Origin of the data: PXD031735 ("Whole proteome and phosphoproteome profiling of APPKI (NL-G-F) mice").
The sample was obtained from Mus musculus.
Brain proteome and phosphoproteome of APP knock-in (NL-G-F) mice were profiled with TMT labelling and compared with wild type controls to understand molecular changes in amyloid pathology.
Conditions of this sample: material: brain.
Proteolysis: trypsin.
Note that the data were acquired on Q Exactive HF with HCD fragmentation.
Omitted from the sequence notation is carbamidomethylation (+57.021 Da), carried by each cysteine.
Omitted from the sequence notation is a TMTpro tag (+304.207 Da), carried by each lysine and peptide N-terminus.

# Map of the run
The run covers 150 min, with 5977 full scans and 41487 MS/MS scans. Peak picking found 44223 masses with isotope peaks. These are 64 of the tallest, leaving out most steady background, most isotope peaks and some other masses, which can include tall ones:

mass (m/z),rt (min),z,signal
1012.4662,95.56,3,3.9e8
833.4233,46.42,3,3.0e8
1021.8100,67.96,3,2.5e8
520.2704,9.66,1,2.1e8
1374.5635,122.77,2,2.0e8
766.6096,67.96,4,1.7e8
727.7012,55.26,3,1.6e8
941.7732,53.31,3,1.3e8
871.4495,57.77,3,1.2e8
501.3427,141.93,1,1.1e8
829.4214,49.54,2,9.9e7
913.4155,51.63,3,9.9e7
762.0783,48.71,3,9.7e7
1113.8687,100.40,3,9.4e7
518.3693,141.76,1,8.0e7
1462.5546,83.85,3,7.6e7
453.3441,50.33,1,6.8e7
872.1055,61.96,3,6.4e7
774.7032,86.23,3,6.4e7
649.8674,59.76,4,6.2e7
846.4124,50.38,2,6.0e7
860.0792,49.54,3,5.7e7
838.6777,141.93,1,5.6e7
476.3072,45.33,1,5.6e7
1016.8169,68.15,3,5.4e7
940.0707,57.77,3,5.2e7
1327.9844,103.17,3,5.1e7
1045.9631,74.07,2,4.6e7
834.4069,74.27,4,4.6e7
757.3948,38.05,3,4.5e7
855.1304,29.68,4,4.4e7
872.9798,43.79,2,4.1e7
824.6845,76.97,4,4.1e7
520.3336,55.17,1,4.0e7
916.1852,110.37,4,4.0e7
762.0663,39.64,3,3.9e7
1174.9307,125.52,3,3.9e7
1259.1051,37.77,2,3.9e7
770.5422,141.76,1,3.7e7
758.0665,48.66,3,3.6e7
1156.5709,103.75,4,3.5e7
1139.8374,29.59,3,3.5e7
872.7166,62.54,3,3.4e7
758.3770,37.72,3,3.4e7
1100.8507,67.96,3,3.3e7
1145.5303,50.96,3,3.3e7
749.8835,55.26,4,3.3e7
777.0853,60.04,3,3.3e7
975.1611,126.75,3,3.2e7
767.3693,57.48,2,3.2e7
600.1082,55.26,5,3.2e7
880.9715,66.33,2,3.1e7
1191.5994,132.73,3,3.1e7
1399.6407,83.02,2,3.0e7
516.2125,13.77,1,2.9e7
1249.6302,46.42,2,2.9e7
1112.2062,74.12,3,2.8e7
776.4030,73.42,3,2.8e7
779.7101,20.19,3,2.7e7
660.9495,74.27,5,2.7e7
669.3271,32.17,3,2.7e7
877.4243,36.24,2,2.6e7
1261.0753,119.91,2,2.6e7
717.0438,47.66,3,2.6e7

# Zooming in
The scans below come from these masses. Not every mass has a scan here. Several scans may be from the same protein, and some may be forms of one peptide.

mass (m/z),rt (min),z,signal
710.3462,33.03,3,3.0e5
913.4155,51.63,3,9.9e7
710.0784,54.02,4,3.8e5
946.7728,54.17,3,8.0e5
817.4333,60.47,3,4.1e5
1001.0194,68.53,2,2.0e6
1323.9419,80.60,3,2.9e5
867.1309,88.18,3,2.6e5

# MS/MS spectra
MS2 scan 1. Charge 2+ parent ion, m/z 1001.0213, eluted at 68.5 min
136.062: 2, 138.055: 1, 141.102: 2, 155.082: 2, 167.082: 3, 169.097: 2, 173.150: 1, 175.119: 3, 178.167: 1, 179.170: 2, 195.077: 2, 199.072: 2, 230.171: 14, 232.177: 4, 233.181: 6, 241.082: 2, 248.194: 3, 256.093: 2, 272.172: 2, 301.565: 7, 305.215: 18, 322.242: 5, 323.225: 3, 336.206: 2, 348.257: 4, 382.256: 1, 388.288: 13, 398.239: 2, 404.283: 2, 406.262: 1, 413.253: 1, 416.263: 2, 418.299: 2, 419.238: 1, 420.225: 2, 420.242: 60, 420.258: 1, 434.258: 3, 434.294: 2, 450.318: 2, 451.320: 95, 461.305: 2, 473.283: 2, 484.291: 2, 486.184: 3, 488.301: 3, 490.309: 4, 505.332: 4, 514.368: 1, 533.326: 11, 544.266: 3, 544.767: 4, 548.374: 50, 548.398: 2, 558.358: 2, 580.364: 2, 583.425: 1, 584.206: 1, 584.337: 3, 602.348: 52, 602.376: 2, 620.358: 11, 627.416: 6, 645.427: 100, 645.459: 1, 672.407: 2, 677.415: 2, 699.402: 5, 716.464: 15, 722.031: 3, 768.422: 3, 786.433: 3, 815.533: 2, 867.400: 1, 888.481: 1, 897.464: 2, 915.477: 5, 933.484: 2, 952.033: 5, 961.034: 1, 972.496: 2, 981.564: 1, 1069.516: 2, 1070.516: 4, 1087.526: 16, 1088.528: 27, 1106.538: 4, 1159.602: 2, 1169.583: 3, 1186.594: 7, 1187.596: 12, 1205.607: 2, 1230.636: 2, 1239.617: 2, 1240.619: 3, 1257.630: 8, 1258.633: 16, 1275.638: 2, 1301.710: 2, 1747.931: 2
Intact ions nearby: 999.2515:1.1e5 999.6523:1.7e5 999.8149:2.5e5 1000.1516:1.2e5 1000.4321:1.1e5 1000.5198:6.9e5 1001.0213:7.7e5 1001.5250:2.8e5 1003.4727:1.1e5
Proposed peptide: DLSPS(ph)EGDVAPPK picked at isotope +1
Confidence: weak
Competing matches: DLS(ph)PSEGDVAPPK picked at isotope +1 (weak)
Source protein: Capping protein inhibiting regulator of actin like (Cracdl, E9Q3M9)
Labelled peaks (best match): 141.102 [internal AP-CO], 169.097 [internal AP], 305.215 [whole tag], 420.242 [b1], 434.294 [y1-NH3], 451.320 [y1], 505.332 [a2], 533.326 [b2], 548.374 [y2], 602.348 [b3-H2O], 620.358 [b3], 627.416 [y3-H2O], 645.427 [y3], 699.402 [b4-H2O], 716.464 [y4], 786.433 [b5-H3PO4], 815.533 [y5], 915.477 [b6-H3PO4], 972.496 [b7-H3PO4], 1087.526 [b8-H3PO4], 1088.528 [b8-H3PO4 13C], 1186.594 [b9-H3PO4], 1187.596 [b9-H3PO4 13C], 1257.630 [b10-H3PO4], 1258.633 [b10-H3PO4 13C]

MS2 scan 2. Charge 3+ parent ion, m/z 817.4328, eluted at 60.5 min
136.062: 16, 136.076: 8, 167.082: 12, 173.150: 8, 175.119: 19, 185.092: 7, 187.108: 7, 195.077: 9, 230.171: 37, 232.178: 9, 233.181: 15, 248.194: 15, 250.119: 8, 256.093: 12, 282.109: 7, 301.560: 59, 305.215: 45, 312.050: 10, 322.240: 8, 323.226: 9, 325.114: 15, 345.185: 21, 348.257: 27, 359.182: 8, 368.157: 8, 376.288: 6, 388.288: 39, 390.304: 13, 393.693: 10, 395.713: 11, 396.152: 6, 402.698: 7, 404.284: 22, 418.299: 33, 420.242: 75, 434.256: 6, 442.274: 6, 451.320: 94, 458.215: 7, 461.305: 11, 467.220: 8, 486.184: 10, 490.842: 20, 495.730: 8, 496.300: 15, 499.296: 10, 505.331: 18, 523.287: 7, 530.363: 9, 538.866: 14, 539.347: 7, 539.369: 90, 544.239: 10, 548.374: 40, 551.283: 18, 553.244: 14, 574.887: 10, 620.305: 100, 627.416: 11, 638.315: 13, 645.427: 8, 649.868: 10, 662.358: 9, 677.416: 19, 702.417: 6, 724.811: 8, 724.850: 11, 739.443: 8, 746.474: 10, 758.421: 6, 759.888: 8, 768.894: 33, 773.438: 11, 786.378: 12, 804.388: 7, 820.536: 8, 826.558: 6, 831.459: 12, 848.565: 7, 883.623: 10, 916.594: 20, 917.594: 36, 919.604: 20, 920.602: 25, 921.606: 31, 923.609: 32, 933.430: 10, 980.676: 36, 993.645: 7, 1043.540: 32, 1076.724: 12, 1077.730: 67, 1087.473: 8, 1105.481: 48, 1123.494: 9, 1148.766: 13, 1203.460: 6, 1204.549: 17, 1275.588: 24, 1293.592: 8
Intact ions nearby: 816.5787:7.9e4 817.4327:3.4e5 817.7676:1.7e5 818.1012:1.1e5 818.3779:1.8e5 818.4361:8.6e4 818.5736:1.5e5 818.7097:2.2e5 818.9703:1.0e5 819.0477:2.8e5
Proposed peptide: DMS(ph)PSEGDVAPPKK
Confidence: weak
Competing matches: DMSPS(ph)EGDVAPPKK (weak)
Source protein: Capping protein inhibiting regulator of actin like (Cracdl, E9Q3M9)
Labelled peaks (best match): 305.215 [whole tag], 420.242 [b1], 451.320 [y1], 486.184 [internal PSEGD], 490.842 [y3 2+], 523.287 [a2], 539.369 [y4 2+], 551.283 [b2], 574.887 [y5 2+], 620.305 [b3-H3PO4], 627.416 [internal PPK], 804.388 [b5-H3PO4], 883.623 [y2], 933.430 [b6-H3PO4], 980.676 [y3], 1077.730 [y4], 1105.481 [b8-H3PO4], 1148.766 [y5], 1203.460 [b8], 1204.549 [b9-H3PO4], 1275.588 [b10-H3PO4]

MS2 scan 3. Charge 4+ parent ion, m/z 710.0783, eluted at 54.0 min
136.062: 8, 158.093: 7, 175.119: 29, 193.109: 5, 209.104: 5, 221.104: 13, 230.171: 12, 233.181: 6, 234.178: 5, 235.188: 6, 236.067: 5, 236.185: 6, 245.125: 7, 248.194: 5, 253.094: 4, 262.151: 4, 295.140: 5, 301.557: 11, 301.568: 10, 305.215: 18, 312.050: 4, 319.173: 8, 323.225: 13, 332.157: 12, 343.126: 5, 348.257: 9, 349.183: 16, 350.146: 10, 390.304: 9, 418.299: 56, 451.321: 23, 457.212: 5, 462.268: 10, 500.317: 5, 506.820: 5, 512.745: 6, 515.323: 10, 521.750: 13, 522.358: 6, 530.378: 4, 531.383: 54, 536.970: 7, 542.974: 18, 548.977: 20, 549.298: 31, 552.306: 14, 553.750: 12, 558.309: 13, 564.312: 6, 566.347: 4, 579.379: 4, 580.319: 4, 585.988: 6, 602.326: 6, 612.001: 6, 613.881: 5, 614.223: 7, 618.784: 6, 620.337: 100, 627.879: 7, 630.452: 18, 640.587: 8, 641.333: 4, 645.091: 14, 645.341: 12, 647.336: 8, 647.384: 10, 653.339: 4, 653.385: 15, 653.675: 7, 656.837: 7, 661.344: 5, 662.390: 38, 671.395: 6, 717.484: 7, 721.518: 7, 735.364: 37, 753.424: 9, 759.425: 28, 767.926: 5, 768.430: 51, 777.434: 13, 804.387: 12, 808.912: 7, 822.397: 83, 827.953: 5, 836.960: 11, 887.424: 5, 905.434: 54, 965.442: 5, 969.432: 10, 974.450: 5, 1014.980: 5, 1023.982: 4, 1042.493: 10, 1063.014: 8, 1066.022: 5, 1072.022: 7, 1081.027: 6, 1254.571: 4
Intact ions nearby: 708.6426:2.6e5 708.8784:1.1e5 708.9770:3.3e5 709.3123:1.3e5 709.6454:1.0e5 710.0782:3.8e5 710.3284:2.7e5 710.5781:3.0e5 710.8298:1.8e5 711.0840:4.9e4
Proposed peptide: ILVSS(ph)SRPQS(ph)PDHM(ox)SDASISSR
Confidence: weak
Competing matches: ILVSSS(ph)RPQS(ph)PDHM(ox)SDASISSR (very weak); ILVS(ph)SSRPQS(ph)PDHM(ox)SDASISSR (very weak)
Source protein: Capping protein inhibiting regulator of actin like (Cracdl, E9Q3M9)
Labelled peaks (best match): 158.093 [y1-NH3], 175.119 [y1], 245.125 [y2-NH3], 253.094 [internal DH], 262.151 [y2], 305.215 [whole tag], 332.157 [y3-NH3], 349.183 [y3], 350.146 [internal PDH], 390.304 [a1], 418.299 [b1], 462.268 [y4], 515.323 [b7-H3PO4 2+], 521.750 [y10-CH4SO 2+], 531.383 [b2], 549.298 [y5], 553.750 [y10 2+], 564.312 [b7 2+], 602.326 [y6-H2O], 620.337 [y6], 627.879 [b9-H3PO4 2+], 630.452 [b3], 717.484 [b4], 735.364 [y7], 804.387 [y8-H2O], 822.397 [y8], 905.434 [y9-CH4SO], 969.432 [y9], 1042.493 [y10-CH4SO], 1254.571 [y12-CH4SO]

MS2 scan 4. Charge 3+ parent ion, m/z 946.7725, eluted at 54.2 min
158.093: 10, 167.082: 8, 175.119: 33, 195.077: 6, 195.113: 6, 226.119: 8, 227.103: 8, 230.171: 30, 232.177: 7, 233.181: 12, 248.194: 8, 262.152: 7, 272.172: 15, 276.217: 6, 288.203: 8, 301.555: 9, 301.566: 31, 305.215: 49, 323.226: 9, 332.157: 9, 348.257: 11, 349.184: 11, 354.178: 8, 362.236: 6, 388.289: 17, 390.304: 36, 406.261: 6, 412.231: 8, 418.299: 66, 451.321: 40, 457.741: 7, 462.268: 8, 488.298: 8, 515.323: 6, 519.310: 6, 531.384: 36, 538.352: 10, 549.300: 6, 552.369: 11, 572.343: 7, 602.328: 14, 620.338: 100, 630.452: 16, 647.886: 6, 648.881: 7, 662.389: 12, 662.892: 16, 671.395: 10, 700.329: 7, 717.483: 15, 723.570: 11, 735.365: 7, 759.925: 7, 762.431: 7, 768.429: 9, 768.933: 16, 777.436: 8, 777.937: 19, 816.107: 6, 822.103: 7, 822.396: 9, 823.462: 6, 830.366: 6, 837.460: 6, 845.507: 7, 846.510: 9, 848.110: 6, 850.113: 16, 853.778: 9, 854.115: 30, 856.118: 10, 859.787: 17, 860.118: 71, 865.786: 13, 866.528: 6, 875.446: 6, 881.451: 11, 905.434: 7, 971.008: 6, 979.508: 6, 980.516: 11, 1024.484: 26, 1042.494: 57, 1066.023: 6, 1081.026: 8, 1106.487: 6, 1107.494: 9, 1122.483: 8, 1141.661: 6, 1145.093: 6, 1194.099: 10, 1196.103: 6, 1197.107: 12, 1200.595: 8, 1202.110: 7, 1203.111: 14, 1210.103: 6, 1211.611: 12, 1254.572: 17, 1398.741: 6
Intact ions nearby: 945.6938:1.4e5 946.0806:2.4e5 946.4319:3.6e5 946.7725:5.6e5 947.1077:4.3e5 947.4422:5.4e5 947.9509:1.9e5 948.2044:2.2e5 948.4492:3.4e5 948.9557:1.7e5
Proposed peptide: ILVSSS(ph)RPQS(ph)PDHM(ox)SDASISSR picked at isotope +1
Confidence: weak
Competing matches: ILVSS(ph)SRPQS(ph)PDHM(ox)SDASISSR picked at isotope +1 (very weak); ILVSSS(ph)RPQSPDHM(ox)S(ph)DASISSR picked at isotope +1 (very weak); ILVSS(ph)SRPQSPDHM(ox)S(ph)DASISSR picked at isotope +1 (very weak)
Source protein: Capping protein inhibiting regulator of actin like (Cracdl, E9Q3M9)
Labelled peaks (best match): 158.093 [y1-NH3], 175.119 [y1], 262.152 [y2], 305.215 [whole tag], 332.157 [y3-NH3], 349.184 [y3], 390.304 [a1], 418.299 [b1], 462.268 [y4], 515.323 [b7-H3PO4 2+], 531.384 [b2], 549.300 [y5], 602.328 [y6-H2O], 620.338 [y6], 630.452 [b3], 717.483 [b4], 735.365 [y7], 822.396 [y8], 905.434 [y9-CH4SO], 1042.494 [y10-CH4SO], 1106.487 [y10], 1107.494 [y10 13C], 1254.572 [y12-CH4SO]

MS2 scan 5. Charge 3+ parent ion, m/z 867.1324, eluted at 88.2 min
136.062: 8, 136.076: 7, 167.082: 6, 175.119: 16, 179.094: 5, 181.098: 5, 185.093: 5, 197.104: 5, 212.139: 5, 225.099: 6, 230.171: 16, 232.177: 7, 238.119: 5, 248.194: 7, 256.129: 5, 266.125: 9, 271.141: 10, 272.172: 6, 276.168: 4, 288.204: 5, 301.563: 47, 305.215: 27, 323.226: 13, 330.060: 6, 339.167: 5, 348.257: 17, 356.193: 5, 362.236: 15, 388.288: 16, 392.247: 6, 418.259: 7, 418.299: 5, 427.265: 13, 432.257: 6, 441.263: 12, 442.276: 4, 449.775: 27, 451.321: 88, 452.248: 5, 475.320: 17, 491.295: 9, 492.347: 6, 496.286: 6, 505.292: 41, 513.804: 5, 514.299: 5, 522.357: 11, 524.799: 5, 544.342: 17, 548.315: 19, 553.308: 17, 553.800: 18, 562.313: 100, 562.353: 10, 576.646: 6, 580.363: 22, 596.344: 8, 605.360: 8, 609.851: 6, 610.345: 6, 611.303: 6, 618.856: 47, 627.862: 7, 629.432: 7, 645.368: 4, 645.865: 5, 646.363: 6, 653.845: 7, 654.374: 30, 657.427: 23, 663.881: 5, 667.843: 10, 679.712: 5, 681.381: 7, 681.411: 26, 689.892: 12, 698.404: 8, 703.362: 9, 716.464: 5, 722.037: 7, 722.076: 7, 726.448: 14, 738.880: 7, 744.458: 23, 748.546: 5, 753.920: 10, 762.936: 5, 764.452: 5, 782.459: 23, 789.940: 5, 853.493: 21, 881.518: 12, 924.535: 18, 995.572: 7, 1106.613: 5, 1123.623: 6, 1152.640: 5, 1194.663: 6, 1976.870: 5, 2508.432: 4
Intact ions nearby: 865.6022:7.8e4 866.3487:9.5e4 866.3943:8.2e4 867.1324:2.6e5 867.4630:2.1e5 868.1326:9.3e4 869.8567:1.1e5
Proposed peptide: GIS(ph)LSHQNLAAQAAATTEK
Confidence: weak
Competing matches: GISLS(ph)HQNLAAQAAATTEK (very weak)
Source protein: a variant or close relative of Capping protein inhibiting regulator of actin like (Cracdl, E9Q3M9)
Labelled peaks (best match): 197.104 [internal SH-CO], 225.099 [internal SH], 266.125 [internal HQ], 271.141 [internal AAQ], 305.215 [whole tag], 356.193 [internal QNL], 362.236 [b1], 441.263 [b6-H3PO4 2+], 451.321 [y1], 475.320 [b2], 505.292 [b7-H3PO4 2+], 544.342 [b3-H3PO4], 553.308 [y8-H2O 2+], 553.800 [y8-NH3 2+], 562.313 [y8 2+], 562.353 [y2-H2O], 580.363 [y2], 611.303 [b8 2+], 618.856 [b9-H3PO4 2+], 654.374 [b10-H3PO4 2+], 657.427 [b4-H3PO4], 667.843 [b9 2+], 681.381 [y11-NH3 2+], 681.411 [y3], 689.892 [y11 2+], 703.362 [b10 2+], 738.880 [b11 2+], 744.458 [b5-H3PO4], 753.920 [b12-H3PO4 2+], 764.452 [y4-H2O], 782.459 [y4], 853.493 [y5], 881.518 [b6-H3PO4], 924.535 [y6], 995.572 [y7], 1123.623 [y8], 1194.663 [y9]

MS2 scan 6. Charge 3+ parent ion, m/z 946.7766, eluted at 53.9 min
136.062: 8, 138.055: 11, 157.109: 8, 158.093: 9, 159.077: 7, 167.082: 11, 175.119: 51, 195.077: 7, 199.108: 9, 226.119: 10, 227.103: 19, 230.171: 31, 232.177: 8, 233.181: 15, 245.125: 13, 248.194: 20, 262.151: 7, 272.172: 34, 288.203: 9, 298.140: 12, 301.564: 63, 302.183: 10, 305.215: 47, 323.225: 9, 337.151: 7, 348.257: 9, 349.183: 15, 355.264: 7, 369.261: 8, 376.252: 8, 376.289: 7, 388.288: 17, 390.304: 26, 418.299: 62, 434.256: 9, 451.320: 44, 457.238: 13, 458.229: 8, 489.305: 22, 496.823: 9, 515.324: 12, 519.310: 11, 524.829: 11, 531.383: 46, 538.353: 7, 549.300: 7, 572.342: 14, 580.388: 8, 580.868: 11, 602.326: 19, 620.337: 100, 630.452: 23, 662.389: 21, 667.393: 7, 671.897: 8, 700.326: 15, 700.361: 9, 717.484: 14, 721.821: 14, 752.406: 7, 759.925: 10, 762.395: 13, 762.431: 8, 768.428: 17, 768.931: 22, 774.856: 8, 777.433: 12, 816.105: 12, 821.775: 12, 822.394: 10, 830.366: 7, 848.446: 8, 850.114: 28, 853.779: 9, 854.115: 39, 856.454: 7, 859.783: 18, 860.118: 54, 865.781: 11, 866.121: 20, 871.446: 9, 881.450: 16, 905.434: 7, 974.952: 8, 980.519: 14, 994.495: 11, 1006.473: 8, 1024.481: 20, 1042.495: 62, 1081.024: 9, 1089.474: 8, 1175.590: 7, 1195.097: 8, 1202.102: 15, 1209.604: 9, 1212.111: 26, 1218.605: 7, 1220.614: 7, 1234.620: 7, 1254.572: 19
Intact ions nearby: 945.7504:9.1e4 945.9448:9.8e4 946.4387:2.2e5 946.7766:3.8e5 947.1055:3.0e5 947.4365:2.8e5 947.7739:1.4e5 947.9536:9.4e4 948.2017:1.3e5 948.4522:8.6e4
Proposed peptide: ILVSSS(ph)RPQS(ph)PDHM(ox)SDASISSR picked at isotope +1
Confidence: very weak
Competing matches: ILVSS(ph)SRPQS(ph)PDHM(ox)SDASISSR picked at isotope +1 (very weak); ILVSSS(ph)RPQSPDHM(ox)S(ph)DASISSR picked at isotope +1 (very weak); ILVSS(ph)S(ph)RPQSPDHM(ox)SDASISSR picked at isotope +1 (very weak)
Source protein: Capping protein inhibiting regulator of actin like (Cracdl, E9Q3M9), if the peptide is right
Labelled peaks (best match): 157.109 [y1-H2O], 158.093 [y1-NH3], 175.119 [y1], 245.125 [y2-NH3], 262.151 [y2], 305.215 [whole tag], 349.183 [y3], 390.304 [a1], 418.299 [b1], 515.324 [b7-H3PO4 2+], 531.383 [b2], 549.300 [y5], 602.326 [y6-H2O], 620.337 [y6], 630.452 [b3], 717.484 [b4], 822.394 [y8], 905.434 [y9-CH4SO], 1042.495 [y10-CH4SO], 1089.474 [y10-NH3], 1254.572 [y12-CH4SO]

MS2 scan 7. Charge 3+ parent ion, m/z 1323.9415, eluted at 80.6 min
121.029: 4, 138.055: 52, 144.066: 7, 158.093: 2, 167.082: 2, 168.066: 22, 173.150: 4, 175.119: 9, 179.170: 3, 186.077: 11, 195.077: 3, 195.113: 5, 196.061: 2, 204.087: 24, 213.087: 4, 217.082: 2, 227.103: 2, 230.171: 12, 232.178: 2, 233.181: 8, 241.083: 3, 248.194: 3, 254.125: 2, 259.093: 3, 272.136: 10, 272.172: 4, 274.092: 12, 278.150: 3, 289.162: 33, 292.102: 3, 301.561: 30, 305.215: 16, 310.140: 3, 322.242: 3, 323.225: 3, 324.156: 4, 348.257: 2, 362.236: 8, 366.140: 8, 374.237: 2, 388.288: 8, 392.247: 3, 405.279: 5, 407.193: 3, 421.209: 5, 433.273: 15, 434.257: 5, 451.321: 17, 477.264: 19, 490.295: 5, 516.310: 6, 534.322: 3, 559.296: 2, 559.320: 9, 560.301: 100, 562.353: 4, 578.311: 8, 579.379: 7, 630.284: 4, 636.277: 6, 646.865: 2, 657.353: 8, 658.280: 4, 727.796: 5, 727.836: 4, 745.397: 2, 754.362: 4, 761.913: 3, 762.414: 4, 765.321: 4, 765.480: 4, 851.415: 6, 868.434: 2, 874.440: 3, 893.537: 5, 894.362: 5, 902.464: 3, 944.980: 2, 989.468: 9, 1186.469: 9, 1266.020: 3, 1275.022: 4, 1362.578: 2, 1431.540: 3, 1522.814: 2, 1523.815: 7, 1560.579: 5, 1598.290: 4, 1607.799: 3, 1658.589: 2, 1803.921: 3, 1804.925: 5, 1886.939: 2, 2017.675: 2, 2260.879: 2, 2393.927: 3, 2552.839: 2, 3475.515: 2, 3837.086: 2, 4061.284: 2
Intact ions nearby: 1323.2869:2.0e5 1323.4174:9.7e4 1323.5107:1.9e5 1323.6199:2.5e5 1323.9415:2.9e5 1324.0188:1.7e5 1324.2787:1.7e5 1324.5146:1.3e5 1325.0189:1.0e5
Proposed peptide: GDT(ph)PPPETITDTNLETPS(ph)DTERQDQSVQK picked at isotope +2
Confidence: moderate
Competing matches: GDT(ph)PPPETITDTNLET(ph)PSDTERQDQSVQK picked at isotope +2 (very weak)
Source protein: Capping protein inhibiting regulator of actin like (Cracdl, E9Q3M9), if the peptide is right
Labelled peaks (best match): 305.215 [whole tag], 324.156 [internal PPE], 362.236 [b1], 374.237 [y4-H2O 2+], 421.209 [internal PPPE], 451.321 [y1], 477.264 [b2], 560.301 [b3-H3PO4], 562.353 [y2-NH3], 579.379 [y2], 630.284 [a3], 646.865 [y8 2+], 657.353 [b4-H3PO4], 658.280 [b3], 761.913 [y10 2+], 762.414 [y10 2+ 13C], 765.480 [y4], 893.537 [y5], 902.464 [y13-H3PO4 2+], 1522.814 [y10], 1523.815 [y10 13C], 1803.921 [y13-H3PO4], 1804.925 [y13-H3PO4 13C]

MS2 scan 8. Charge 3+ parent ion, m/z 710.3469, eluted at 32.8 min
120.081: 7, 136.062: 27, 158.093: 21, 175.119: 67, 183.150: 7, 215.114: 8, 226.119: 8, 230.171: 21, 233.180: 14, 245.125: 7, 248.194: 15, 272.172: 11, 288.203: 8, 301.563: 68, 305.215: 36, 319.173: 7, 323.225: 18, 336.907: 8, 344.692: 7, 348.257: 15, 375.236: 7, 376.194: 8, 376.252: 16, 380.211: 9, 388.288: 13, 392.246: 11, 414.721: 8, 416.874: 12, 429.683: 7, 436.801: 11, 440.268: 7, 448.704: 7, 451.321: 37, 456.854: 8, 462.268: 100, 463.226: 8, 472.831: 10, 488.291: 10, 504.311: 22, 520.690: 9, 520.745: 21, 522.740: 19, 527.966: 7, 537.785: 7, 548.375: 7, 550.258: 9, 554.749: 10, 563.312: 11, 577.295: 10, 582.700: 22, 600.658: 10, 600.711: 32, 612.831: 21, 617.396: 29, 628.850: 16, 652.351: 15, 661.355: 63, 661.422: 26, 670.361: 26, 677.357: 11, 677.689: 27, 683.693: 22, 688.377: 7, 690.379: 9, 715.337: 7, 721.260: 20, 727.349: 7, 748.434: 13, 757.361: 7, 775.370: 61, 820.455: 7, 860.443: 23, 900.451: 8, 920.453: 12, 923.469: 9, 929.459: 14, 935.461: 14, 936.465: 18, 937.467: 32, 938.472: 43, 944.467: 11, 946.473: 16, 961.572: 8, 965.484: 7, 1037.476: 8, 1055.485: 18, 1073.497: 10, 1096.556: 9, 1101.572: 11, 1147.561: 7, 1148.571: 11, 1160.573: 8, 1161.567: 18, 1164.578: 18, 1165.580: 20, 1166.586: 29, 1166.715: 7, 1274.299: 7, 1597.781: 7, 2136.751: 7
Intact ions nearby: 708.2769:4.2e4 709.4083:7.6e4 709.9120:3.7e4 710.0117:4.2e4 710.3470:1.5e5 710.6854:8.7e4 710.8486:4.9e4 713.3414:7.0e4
Proposed peptide: AGALMARPNS(ph)PQSSGSGR picked at isotope +1
Confidence: strong
Source protein: Ankyrin repeat domain-containing protein 63 (Ankrd63, A2ARS0)
Labelled peaks: 158.093 [y1-NH3], 175.119 [y1], 215.114 [y2-NH3], 305.215 [whole tag], 319.173 [y3], 348.257 [a1], 376.194 [y4], 376.252 [b1], 463.226 [y5], 488.291 [b7 2+], 504.311 [b3], 550.258 [y6], 617.396 [b4], 677.357 [parent-H3PO4 3+], 677.689 [parent-H3PO4 3+ 13C], 748.434 [b5], 757.361 [y8-H2O], 775.370 [y8], 1055.485 [y11-H3PO4], 1597.781 [y16-H3PO4]

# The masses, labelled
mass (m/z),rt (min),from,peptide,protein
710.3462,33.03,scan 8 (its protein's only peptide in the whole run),AGALMARPNS(ph)PQSSGSGR picked at isotope +1,Ankrd63 (rests on one peptide)
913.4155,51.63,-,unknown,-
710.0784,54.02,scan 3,ILVSS(ph)SRPQS(ph)PDHM(ox)SDASISSR (site uncertain),Cracdl
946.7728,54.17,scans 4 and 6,ILVSSS(ph)RPQS(ph)PDHM(ox)SDASISSR picked at isotope +1 (site uncertain),Cracdl
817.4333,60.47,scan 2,DMS(ph)PSEGDVAPPKK (site uncertain),Cracdl
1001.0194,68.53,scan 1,DLSPS(ph)EGDVAPPK picked at isotope +1 (site uncertain),Cracdl
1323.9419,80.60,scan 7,GDT(ph)PPPETITDTNLETPS(ph)DTERQDQSVQK picked at isotope +2 (uncertain),"Cracdl, if the peptide is right"
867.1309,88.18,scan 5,GIS(ph)LSHQNLAAQAAATTEK (site uncertain),a variant or close relative of Cracdl

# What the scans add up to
- Scans 1, 2, 3, 4 and 5: 4 peptides of Capping protein inhibiting regulator of actin like (Cracdl, E9Q3M9) or of its close relatives. Scans 6 and 7 may belong here too.